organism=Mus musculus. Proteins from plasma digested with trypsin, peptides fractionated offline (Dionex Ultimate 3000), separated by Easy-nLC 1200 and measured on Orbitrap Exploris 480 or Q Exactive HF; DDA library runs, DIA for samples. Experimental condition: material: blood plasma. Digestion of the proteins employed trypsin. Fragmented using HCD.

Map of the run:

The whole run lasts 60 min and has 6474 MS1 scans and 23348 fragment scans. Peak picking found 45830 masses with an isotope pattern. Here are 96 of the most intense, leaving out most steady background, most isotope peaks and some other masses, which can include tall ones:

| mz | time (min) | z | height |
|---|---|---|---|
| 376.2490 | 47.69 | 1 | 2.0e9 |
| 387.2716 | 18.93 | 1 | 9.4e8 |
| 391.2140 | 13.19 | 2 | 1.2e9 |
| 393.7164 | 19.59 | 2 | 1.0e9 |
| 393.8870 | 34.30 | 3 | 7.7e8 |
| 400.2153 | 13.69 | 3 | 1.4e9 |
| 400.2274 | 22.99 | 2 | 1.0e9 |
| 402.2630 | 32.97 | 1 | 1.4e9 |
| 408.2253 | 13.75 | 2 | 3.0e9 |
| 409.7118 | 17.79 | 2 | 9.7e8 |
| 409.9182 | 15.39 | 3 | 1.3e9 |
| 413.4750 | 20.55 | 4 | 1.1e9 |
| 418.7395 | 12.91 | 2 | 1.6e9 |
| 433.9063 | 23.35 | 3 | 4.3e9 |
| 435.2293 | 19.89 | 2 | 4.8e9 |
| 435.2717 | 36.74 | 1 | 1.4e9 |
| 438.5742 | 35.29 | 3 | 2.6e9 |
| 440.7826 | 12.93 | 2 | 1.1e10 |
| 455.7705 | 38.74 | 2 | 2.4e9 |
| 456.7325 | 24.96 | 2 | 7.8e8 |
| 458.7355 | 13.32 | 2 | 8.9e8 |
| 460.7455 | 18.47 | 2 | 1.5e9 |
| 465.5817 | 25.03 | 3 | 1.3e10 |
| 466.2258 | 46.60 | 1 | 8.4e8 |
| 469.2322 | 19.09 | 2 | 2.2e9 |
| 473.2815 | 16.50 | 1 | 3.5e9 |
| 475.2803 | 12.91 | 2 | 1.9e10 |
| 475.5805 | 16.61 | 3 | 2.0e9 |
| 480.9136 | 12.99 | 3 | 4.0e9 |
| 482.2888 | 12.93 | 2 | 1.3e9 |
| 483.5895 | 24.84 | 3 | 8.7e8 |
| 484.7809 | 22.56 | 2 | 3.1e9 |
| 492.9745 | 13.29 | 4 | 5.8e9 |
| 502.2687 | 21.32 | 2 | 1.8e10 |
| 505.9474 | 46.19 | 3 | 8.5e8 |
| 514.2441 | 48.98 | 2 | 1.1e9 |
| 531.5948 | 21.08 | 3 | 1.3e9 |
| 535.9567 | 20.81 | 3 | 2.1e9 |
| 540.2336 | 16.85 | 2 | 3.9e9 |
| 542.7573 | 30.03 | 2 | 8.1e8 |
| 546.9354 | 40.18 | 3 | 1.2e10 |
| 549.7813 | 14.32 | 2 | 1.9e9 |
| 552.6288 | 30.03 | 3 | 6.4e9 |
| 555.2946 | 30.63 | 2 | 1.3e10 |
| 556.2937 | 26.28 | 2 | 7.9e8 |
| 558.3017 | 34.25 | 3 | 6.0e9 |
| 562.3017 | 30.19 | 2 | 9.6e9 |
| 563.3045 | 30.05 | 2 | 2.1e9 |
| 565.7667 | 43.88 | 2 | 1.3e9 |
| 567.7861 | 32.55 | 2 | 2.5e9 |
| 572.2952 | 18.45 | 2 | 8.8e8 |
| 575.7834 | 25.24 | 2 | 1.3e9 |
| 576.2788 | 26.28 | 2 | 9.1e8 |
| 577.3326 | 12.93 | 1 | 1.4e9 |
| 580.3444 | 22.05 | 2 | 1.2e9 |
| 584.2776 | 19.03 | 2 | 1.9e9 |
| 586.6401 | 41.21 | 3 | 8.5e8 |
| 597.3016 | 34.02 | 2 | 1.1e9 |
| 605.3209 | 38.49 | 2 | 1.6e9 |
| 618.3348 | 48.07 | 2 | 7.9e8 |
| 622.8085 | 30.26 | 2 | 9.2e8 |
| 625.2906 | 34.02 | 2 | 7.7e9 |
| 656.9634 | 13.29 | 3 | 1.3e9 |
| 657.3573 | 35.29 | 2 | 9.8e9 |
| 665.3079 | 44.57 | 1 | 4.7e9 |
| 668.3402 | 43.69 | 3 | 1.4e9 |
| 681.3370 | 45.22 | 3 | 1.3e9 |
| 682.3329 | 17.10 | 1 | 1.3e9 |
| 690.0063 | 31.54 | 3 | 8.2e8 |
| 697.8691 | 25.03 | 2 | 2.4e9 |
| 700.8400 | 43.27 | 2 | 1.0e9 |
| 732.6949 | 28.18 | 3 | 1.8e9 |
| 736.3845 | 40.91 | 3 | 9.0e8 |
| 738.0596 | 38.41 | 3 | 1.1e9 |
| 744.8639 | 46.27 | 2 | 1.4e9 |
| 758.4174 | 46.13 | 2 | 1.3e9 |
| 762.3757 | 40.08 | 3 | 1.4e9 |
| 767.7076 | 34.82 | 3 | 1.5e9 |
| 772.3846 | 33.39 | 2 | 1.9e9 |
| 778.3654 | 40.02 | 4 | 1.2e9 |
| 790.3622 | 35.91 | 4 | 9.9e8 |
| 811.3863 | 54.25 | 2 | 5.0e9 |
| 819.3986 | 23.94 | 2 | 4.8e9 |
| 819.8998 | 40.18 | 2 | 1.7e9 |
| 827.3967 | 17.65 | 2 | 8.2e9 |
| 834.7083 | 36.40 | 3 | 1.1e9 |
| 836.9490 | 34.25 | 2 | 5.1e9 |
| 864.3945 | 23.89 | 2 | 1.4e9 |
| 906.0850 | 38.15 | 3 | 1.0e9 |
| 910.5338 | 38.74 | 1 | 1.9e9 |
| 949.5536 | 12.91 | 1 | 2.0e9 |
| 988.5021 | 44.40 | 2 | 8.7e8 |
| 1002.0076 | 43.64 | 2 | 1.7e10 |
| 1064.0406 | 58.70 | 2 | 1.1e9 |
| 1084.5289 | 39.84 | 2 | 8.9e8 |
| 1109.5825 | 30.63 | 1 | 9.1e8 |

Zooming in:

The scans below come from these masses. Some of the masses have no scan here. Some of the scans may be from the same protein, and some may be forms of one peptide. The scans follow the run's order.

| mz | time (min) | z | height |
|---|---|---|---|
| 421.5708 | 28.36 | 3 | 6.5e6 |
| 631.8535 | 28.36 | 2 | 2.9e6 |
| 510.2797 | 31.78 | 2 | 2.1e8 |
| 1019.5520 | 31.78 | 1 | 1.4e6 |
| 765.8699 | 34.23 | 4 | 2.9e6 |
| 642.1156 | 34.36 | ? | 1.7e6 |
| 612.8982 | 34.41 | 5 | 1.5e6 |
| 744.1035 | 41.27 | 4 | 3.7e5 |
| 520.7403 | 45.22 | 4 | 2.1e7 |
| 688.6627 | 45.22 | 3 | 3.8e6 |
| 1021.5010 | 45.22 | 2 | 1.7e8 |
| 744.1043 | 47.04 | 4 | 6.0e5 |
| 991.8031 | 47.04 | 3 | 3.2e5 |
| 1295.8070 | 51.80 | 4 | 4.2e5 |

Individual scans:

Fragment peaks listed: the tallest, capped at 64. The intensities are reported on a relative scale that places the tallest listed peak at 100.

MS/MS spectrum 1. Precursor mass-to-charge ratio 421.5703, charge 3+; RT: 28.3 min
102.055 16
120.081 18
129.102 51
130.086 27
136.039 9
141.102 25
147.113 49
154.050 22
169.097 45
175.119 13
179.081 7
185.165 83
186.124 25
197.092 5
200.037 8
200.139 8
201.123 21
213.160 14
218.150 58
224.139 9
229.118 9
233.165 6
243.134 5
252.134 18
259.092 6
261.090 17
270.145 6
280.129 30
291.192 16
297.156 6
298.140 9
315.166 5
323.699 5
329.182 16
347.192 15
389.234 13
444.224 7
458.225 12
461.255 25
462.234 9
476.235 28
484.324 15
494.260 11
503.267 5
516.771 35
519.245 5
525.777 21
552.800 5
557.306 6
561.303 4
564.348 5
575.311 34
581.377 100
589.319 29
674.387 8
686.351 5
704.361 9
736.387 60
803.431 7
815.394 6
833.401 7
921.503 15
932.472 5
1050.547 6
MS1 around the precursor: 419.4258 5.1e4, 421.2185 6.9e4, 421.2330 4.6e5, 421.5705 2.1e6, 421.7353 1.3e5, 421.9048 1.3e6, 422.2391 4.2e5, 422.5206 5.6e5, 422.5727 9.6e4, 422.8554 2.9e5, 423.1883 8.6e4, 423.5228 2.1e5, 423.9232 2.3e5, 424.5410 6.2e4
Hits:
  LVEK[+57.0215]FLEEAK (0.90)
Explained peaks:
- 102.055: immonium E
- 120.081: immonium F
- 129.102: y1-18
- 130.086: y1-17
- 147.113: y1
- 185.165: a2
- 200.139: y2-18
- 201.123: y2-17
- 213.160: b2
- 218.150: y2
- 229.118: VE internal
- 243.134: LE internal
- 259.092: EE internal
- 297.156: EK[+57.0215]-18 internal
- 315.166: EK[+57.0215] internal
- 329.182: y3-18
- 347.192: y3
- 444.224: EK[+57.0215]F-18 internal
- 458.225: y4-18
- 461.255: y7^2+
- 462.234: EK[+57.0215]F internal
- 476.235: y4
- 516.771: y8-18^2+
- 519.245: FLEE internal
- 525.777: y8^2+
- 561.303: VEK[+57.0215]F internal
- 575.311: y9^2+
- 589.319: y5
- 674.387: b5
- 736.387: y6
- 921.503: y7
- 1050.547: y8

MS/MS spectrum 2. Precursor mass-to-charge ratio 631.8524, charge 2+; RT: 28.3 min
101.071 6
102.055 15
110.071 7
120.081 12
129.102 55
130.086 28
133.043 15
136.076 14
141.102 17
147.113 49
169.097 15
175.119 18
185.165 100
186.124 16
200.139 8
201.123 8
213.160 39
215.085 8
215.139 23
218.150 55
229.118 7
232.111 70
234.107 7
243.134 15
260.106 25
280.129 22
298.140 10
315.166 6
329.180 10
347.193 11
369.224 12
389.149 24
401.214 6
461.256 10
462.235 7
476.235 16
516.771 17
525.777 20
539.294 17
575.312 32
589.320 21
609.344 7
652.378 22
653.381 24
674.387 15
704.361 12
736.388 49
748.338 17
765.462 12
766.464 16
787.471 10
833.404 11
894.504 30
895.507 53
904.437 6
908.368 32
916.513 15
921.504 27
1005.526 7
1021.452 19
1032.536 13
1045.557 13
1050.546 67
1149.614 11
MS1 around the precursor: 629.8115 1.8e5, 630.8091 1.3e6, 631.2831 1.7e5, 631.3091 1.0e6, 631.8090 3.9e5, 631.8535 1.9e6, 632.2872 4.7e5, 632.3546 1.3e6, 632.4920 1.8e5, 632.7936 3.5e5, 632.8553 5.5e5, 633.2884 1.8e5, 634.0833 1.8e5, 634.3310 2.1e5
Same neutral mass as scan 1, in a different charge state and at about the same time. Recurring here: that scan's y4, y5, y6, y7, y7^2+, y8, y8^2+ and y9^2+.
Hits:
  LVEK[+57.0215]FLEEAK (0.90)
Explained peaks:
- 102.055: immonium E
- 120.081: immonium F
- 129.102: y1-18
- 130.086: y1-17
- 147.113: y1
- 185.165: a2
- 200.139: y2-18
- 201.123: y2-17
- 213.160: b2
- 215.139: LE-28 internal
- 218.150: y2
- 229.118: VE internal
- 243.134: LE internal
- 315.166: EK[+57.0215] internal
- 329.180: y3-18
- 347.193: y3
- 461.256: y7^2+
- 462.235: EK[+57.0215]F internal
- 476.235: y4
- 516.771: y8-18^2+
- 525.777: y8^2+
- 575.312: y9^2+
- 589.320: y5
- 674.387: b5
- 736.388: y6
- 787.471: b6
- 916.513: b7
- 921.504: y7
- 1032.536: y8-18
- 1045.557: b8
- 1050.546: y8
- 1149.614: y9

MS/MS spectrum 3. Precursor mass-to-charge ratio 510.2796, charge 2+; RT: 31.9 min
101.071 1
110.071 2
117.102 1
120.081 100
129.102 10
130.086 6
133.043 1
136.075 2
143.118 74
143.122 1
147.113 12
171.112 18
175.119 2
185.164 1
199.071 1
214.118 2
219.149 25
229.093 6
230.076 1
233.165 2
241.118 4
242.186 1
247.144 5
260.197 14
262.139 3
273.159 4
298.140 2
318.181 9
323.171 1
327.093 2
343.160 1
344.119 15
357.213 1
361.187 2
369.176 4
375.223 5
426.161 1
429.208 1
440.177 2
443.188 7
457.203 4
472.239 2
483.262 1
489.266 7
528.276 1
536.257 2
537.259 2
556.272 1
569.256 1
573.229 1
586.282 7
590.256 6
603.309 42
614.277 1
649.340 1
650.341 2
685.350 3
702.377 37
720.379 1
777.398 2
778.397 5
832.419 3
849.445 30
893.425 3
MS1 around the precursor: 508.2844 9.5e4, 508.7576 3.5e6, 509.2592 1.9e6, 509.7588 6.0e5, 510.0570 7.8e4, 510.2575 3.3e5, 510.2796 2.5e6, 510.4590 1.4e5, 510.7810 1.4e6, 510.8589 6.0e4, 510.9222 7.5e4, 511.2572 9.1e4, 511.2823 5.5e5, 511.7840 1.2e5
Hits:
  GLFVNNDLK (0.99)
Explained peaks:
- 120.081: immonium F
- 129.102: y1-18
- 130.086: y1-17
- 143.118: a2
- 147.113: y1
- 171.112: b2
- 214.118: VN internal
- 219.149: FV-28 internal
- 229.093: NN internal
- 230.076: ND internal
- 242.186: y2-18
- 247.144: FV internal
- 260.197: y2
- 318.181: b3
- 343.160: NDL internal
- 344.119: NND internal
- 357.213: y3-18
- 361.187: FVN internal
- 375.223: y3
- 443.188: VNND internal
- 457.203: NNDL internal
- 472.239: y4-17
- 489.266: y4
- 586.282: y5-17
- 603.309: y5
- 685.350: y6-17
- 702.377: y6
- 832.419: y7-17
- 849.445: y7

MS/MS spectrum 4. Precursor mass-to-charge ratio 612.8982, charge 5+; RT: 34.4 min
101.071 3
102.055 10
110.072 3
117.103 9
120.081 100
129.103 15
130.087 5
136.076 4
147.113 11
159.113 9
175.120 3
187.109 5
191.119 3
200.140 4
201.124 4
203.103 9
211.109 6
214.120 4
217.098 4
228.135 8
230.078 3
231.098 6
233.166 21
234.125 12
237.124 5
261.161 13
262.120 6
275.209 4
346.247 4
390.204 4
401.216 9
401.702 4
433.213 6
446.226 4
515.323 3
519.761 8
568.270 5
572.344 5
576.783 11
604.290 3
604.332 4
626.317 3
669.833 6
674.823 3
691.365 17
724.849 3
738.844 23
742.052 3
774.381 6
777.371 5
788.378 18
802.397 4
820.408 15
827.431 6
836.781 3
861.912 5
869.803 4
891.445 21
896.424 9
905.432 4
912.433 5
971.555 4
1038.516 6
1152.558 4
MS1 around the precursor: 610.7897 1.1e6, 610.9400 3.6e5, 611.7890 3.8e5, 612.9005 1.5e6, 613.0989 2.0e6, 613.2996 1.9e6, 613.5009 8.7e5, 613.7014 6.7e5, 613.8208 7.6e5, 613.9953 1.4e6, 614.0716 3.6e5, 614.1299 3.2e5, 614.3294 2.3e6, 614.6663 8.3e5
Hits:
  FLEEAKNH[+15.9949]YQAEVFSVNFAESEEAKK (0.65)
  none of these (0.35)
Explained peaks:
- 101.071: immonium Q
- 102.055: immonium E
- 110.072: immonium H
- 120.081: immonium F
- 129.103: y1-18
- 130.087: y1-17
- 136.076: immonium Y
- 147.113: y1
- 159.113: SV-28 internal
- 187.109: SV internal
- 200.140: AK internal
- 214.120: VN internal
- 233.166: a2
- 234.125: NF-28 internal
- 261.161: b2
- 262.120: NF internal
- 275.209: y2
- 346.247: y3
- 390.204: b3
- 401.702: y7-18^2+
- 446.226: y8^2+
- 519.761: y9^2+
- 568.270: y10-17^2+
- 576.783: y10^2+
- 604.332: y5
- 626.317: y11^2+
- 669.833: y12^2+
- 691.365: y6
- 738.844: b12^2+
- 788.378: b13^2+
- 802.397: y7-18
- 820.408: y7
- 861.912: b14^2+
- 891.445: y8
- 896.424: b15-18^2+
- 905.432: b15^2+
- 1038.516: y9
- 1152.558: y10

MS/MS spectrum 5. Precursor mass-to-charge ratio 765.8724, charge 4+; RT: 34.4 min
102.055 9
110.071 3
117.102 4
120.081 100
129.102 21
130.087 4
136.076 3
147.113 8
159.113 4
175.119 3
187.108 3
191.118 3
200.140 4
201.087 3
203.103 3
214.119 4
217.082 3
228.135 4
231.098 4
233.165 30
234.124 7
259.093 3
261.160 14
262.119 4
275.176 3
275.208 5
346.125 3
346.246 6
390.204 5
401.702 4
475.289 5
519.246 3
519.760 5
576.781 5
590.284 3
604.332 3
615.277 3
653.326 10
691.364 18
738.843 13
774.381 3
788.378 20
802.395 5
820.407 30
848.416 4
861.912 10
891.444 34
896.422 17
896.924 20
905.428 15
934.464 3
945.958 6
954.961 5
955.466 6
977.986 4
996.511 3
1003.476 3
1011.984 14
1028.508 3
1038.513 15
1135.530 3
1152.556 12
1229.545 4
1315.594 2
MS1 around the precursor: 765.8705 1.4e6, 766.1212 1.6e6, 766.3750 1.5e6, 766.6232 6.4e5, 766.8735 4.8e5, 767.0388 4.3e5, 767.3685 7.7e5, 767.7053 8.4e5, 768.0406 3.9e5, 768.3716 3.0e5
Hits:
  FLEEAKNH[+15.9949]YQAEVFSVNFAESEEAKK (0.60)
  none of these (0.40)
Explained peaks:
- 102.055: immonium E
- 110.071: immonium H
- 120.081: immonium F
- 129.102: y1-18
- 130.087: y1-17
- 136.076: immonium Y
- 147.113: y1
- 159.113: SV-28 internal
- 187.108: SV internal
- 200.140: AK internal
- 201.087: EA internal
- 214.119: VN internal
- 217.082: ES internal
- 231.098: EE-28 internal
- 233.165: a2
- 234.124: NF-28 internal
- 259.093: EE internal
- 261.160: b2
- 262.119: NF internal
- 275.208: y2
- 346.125: ESE internal
- 346.246: y3
- 390.204: b3
- 401.702: y7-18^2+
- 475.289: y4
- 519.246: b4
- 519.760: y9^2+
- 576.781: y10^2+
- 590.284: b5
- 604.332: y5
- 691.364: y6
- 738.843: b12^2+
- 788.378: b13^2+
- 802.395: y7-18
- 820.407: y7
- 848.416: y15-18^2+
- 861.912: b14^2+
- 891.444: y8
- 896.422: b15-18^2+
- 896.924: b15-18^2+ iso1
- 905.428: b15^2+
- 945.958: b16-18^2+
- 954.961: b16^2+
- 955.466: b16^2+ iso1
- 1003.476: b17-17^2+
- 1011.984: b17^2+
- 1038.513: y9
- 1135.530: y10-17
- 1152.556: y10

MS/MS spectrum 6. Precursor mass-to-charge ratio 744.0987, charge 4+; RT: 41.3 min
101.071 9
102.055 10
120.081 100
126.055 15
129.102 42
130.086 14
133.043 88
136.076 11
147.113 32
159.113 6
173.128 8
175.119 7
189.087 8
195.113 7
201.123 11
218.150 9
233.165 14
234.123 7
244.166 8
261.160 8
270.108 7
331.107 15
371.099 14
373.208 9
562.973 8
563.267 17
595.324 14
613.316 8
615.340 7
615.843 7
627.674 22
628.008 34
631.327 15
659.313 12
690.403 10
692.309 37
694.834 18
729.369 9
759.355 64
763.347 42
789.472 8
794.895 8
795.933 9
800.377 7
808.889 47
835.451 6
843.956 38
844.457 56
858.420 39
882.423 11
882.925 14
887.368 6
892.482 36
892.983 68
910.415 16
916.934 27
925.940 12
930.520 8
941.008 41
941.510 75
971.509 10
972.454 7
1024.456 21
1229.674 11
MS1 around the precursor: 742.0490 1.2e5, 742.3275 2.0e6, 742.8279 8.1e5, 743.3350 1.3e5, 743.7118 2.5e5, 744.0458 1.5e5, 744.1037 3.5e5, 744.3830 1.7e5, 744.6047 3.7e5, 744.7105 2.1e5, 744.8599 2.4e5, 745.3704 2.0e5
Hits:
  FLEEAKNH[+57.0215]YQAEVFSVNFAESEEAK (0.15)
  FLEEAK[+57.0215]NHYQAEVFSVNFAESEEAK (0.10)
  FLE[+57.0215]EAKNHYQAEVFSVNFAESEEAK (0.05)
  FLEE[+57.0215]AKNHYQAEVFSVNFAESEEAK (0.05)
  none of these (0.65)
Localization is not certain.
Explained peaks (first sequence):
- 101.071: immonium Q
- 102.055: immonium E
- 120.081: immonium F
- 129.102: y1-18
- 130.086: y1-17
- 136.076: immonium Y
- 147.113: y1
- 201.123: y2-17
- 218.150: y2
- 233.165: a2
- 261.160: b2
- 563.267: y5
- 659.313: b10^2+
- 692.309: y6
- 694.834: b11^2+
- 759.355: b12^2+
- 763.347: y7
- 800.377: b13-17^2+
- 808.889: b13^2+
- 882.423: b14^2+
- 882.925: b14^2+ iso1
- 910.415: y8
- 916.934: b15-18^2+
- 925.940: b15^2+
- 1024.456: y9

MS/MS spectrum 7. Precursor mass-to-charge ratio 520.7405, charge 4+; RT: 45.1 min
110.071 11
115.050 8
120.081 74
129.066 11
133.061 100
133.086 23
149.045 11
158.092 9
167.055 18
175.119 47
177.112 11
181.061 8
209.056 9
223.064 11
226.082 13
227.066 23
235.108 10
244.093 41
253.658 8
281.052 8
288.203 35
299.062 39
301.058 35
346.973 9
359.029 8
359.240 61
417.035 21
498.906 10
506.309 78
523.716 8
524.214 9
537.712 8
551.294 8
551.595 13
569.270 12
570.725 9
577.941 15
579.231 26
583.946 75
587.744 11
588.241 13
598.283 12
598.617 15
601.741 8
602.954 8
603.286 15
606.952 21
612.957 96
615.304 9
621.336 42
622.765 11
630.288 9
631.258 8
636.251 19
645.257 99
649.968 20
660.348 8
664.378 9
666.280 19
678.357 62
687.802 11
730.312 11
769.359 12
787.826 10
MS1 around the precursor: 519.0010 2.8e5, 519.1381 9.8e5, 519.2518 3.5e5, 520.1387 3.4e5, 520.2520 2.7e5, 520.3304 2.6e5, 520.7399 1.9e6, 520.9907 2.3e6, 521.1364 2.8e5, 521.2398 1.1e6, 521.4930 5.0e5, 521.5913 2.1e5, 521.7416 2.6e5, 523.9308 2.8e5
Hits:
  DQSPASHEIATNLGDFALR + a calcium ion in place of two protons (+37.947 Da) (site open) (0.45)
  DQSPASHEIATNLGDFAIR + a calcium ion in place of two protons (+37.947 Da) (site open) (0.45)
The I/L forms fit the peaks equally well.
Explained peaks (first sequence):
- 110.071: immonium H
- 120.081: immonium F
- 158.092: y1-17
- 175.119: y1
- 226.082: b2-18
- 227.066: b2-17
- 244.093: b2
- 253.658: y4^2+
- 288.203: y2
- 359.240: y3
- 498.906: y13^3+
- 506.309: y4
- 537.712: b10^2+
- 551.595: y15^3+
- 579.231: b11-18^2+
- 583.946: y16^3+
- 588.241: b11^2+
- 612.957: y17^3+
- 621.336: y5
- 636.251: b12-18^2+
- 645.257: b12^2+
- 660.348: y6-18
- 678.357: y6
- 730.312: b14^2+
- 787.826: b15^2+

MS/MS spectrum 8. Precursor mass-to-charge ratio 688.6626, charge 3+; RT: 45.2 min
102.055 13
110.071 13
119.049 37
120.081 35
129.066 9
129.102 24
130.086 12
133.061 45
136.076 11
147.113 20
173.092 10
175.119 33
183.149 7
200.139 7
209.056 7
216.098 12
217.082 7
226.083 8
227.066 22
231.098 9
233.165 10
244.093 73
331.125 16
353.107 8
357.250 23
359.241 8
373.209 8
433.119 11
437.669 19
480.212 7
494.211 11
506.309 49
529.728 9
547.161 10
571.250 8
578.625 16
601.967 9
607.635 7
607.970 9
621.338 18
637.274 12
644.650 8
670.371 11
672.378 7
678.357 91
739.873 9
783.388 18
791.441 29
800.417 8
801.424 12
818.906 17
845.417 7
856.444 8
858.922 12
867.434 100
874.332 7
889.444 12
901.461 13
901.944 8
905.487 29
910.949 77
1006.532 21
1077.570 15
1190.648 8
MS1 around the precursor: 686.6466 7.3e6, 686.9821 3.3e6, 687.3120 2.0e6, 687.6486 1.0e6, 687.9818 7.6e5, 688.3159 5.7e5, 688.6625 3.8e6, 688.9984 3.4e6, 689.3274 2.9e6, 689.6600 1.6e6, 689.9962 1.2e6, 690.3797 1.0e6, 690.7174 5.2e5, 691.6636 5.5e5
Hits:
  DQSPASHEIATNLGDFALR and a sodium ion in place of a proton (+21.982 Da), position not fixed by the fragments (0.45)
  DQSPASHEIATNLGDFAIR and a sodium ion in place of a proton (+21.982 Da), position not fixed by the fragments (0.45)
The I/L forms fit the peaks equally well.
Explained peaks (first sequence):
- 110.071: immonium H
- 120.081: immonium F
- 173.092: AT internal
- 175.119: y1
- 216.098: a2
- 226.083: b2-18
- 227.066: b2-17
- 244.093: b2
- 331.125: b3
- 359.241: y3
- 437.669: b8^2+
- 494.211: b9^2+
- 506.309: y4
- 529.728: b10^2+
- 571.250: b11-18^2+
- 578.625: y16^3+
- 607.635: y17^3+
- 607.970: y17^3+ iso1
- 621.338: y5
- 637.274: b12^2+
- 678.357: y6
- 739.873: y13^2+
- 783.388: y14^2+
- 791.441: y7
- 818.906: y15^2+
- 858.922: y16-17^2+
- 867.434: y16^2+
- 874.332: b8
- 901.944: y17-18^2+
- 905.487: y8
- 910.949: y17^2+
- 1006.532: y9
- 1077.570: y10
- 1190.648: y11

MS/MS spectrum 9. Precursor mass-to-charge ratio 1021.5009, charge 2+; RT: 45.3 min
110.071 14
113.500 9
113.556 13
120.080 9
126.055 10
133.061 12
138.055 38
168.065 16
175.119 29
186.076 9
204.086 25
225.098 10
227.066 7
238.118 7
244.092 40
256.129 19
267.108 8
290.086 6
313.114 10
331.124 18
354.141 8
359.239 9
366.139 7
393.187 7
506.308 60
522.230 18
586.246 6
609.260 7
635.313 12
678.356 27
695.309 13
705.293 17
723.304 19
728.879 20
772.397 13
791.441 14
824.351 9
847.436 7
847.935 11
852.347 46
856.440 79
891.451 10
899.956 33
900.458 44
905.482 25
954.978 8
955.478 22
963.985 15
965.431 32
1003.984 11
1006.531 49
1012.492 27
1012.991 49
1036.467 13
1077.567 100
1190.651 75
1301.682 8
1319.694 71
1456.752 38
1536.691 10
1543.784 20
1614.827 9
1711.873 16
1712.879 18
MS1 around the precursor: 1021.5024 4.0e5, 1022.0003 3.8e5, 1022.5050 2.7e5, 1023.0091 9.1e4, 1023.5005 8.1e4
Hits:
  DQSPASHEIATNLGDFALR (0.50)
  DQSPASHEIATNLGDFAIR (0.50)
The I/L forms fit the peaks equally well.
Explained peaks (first sequence):
- 110.071: immonium H
- 120.080: immonium F
- 175.119: y1
- 225.098: SH internal
- 227.066: b2-17
- 238.118: SPA-18 internal
- 244.092: b2
- 256.129: SPA internal
- 267.108: HE internal
- 313.114: b3-18
- 331.124: b3
- 354.141: SHE internal
- 359.239: y3
- 393.187: PASH internal
- 506.308: y4
- 522.230: PASHE internal
- 586.246: b6
- 635.313: PASHEI internal
- 678.356: y6
- 695.309: a7
- 705.293: b7-18
- 723.304: b7
- 728.879: y13^2+
- 772.397: y14^2+
- 791.441: y7
- 824.351: a8
- 847.436: y16-18^2+
- 847.935: y16-18^2+ iso1
- 852.347: b8
- 856.440: y16^2+
- 891.451: y17-17^2+
- 899.956: y17^2+
- 900.458: y17^2+ iso1
- 905.482: y8
- 954.978: y18-18^2+
- 955.478: y18-17^2+
- 963.985: y18^2+
- 965.431: b9
- 1006.531: y9
- 1012.492: prec-18^2+
- 1012.991: prec-17^2+
- 1036.467: b10
- 1077.567: y10
- 1190.651: y11
- 1301.682: y12-18
- 1319.694: y12
- 1456.752: y13
- 1536.691: b15
- 1543.784: y14
- 1614.827: y15
- 1711.873: y16
- 1712.879: y16 iso1

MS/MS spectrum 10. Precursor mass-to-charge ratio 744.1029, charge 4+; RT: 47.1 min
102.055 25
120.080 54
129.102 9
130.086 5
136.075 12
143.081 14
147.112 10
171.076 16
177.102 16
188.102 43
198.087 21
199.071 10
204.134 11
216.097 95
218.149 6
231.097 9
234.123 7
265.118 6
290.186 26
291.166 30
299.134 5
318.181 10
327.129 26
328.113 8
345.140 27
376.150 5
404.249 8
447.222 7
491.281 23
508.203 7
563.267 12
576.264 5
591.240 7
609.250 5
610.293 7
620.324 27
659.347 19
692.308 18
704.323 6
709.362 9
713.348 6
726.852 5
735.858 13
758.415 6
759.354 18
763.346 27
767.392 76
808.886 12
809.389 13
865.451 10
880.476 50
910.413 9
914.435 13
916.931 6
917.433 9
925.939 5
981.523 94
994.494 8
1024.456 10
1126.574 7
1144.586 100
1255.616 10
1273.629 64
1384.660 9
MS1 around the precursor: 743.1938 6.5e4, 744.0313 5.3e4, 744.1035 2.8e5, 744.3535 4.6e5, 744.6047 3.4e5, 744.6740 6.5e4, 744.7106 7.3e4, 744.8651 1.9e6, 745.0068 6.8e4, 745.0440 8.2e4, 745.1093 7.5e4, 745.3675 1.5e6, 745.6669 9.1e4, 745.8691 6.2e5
Hits:
  [+57.0215]-FLEEAKNHYQAEVFSVNFAESEEAK (0.70)
  none of these (0.30)
Explained peaks:
- 102.055: immonium E
- 120.080: immonium F
- 129.102: y1-18
- 130.086: y1-17
- 136.075: immonium Y
- 147.112: y1
- 177.102: a1
- 218.149: y2
- 290.186: a2
- 318.181: b2
- 447.222: b3
- 563.267: y5
- 576.264: b4
- 692.308: y6
- 759.354: b12^2+
- 763.346: y7
- 808.886: b13^2+
- 809.389: b13^2+ iso1
- 910.413: y8
- 916.931: b15-18^2+
- 917.433: b15-18^2+ iso1
- 925.939: b15^2+
- 1024.456: y9

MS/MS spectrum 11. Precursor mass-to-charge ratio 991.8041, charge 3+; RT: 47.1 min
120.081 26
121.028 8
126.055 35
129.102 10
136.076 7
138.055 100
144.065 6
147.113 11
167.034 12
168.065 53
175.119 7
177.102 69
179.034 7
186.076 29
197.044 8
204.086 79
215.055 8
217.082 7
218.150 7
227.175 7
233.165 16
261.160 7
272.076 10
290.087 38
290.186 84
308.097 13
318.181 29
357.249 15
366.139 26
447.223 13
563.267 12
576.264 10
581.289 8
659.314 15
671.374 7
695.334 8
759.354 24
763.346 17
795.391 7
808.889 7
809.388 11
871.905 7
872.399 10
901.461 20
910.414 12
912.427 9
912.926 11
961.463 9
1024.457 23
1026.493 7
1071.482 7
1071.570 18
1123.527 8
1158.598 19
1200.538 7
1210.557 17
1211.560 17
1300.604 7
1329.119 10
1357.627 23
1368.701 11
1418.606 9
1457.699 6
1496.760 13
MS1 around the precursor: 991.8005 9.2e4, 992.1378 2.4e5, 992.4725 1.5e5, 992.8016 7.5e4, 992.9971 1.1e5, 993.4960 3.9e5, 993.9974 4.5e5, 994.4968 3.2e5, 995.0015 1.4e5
Hits:
  [+57.0215]-FLEEAKNHYQAEVFSVNFAESEEAK (0.55)
  FLE[+57.0215]EAKNHYQAEVFSVNFAESEEAK (0.10)
  none of these (0.35)
Localization is not certain.
Explained peaks (first sequence):
- 120.081: immonium F
- 129.102: y1-18
- 136.076: immonium Y
- 147.113: y1
- 177.102: a1
- 218.150: y2
- 290.186: a2
- 318.181: b2
- 447.223: b3
- 563.267: y5
- 576.264: b4
- 659.314: b10^2+
- 759.354: b12^2+
- 763.346: y7
- 808.889: b13^2+
- 809.388: b13^2+ iso1
- 910.414: y8
- 1024.457: y9
- 1026.493: b8
- 1123.527: y10
- 1210.557: y11
- 1211.560: y11 iso1
- 1300.604: b10-17
- 1357.627: y12

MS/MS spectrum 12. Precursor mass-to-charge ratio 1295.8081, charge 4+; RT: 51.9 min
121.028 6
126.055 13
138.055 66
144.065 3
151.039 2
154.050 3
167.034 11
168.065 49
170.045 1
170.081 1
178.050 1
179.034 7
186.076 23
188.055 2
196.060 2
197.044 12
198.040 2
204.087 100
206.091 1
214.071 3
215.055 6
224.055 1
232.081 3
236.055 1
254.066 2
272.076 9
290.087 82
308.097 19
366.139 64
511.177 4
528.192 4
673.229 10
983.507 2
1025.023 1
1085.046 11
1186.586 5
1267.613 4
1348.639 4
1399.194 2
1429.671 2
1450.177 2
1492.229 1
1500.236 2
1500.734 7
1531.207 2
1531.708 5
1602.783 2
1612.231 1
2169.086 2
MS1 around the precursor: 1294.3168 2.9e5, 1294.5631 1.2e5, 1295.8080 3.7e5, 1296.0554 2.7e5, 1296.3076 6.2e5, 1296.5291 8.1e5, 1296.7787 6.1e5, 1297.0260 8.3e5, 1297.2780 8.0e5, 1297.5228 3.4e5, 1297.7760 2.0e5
Hits: no confident match

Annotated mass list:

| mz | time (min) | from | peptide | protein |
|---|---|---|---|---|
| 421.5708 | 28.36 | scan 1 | LVEK[+57.0215]FLEEAK | Serpina1d (or a close relative) |
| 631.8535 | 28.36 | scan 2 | LVEK[+57.0215]FLEEAK | Serpina1d (or a close relative) |
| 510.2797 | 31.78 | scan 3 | GLFVNNDLK | Serpina1d (or a close relative) |
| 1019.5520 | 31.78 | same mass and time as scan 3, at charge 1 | GLFVNNDLK | Serpina1d (or a close relative) |
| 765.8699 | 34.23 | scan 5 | FLEEAKNH[+15.9949]YQAEVFSVNFAESEEAKK (uncertain) | Serpina1d (or a close relative), if the peptide is right |
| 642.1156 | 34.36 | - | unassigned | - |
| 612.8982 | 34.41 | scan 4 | FLEEAKNH[+15.9949]YQAEVFSVNFAESEEAKK (uncertain) | Serpina1d (or a close relative), if the peptide is right |
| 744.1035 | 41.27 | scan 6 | FLEEAKNH[+57.0215]YQAEVFSVNFAESEEAK (only a guess) | Serpina1d (or a close relative), if the peptide is right |
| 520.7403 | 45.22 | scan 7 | DQSPASHEIATNLGDFALR with a calcium ion in place of two protons (+37.947 Da) (unlocalised) (I or L uncertain) | Serpina1d |
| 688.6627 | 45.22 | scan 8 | DQSPASHEIATNLGDFALR + a sodium ion in place of a proton (+21.982 Da) (site open) (I or L uncertain) | Serpina1d |
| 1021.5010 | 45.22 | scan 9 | DQSPASHEIATNLGDFALR (I or L uncertain) | Serpina1d |
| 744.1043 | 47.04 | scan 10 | [+57.0215]-FLEEAKNHYQAEVFSVNFAESEEAK (uncertain) | Serpina1d (or a close relative), if the peptide is right |
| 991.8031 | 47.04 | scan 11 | [+57.0215]-FLEEAKNHYQAEVFSVNFAESEEAK (uncertain) | Serpina1d (or a close relative), if the peptide is right |
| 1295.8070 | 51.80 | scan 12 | unassigned | - |

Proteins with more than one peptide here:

- Scans 1, 2, 3, 7, 8 and 9: 3 peptides of Alpha-1-antitrypsin 1-4 (Serpina1d, Q00897). These scans cover residues 36-54 and 135-153 of its 413 residues. 2 of the peptides could also come from a close relative. Scans 4, 5, 6, 10 and 11 may belong here too.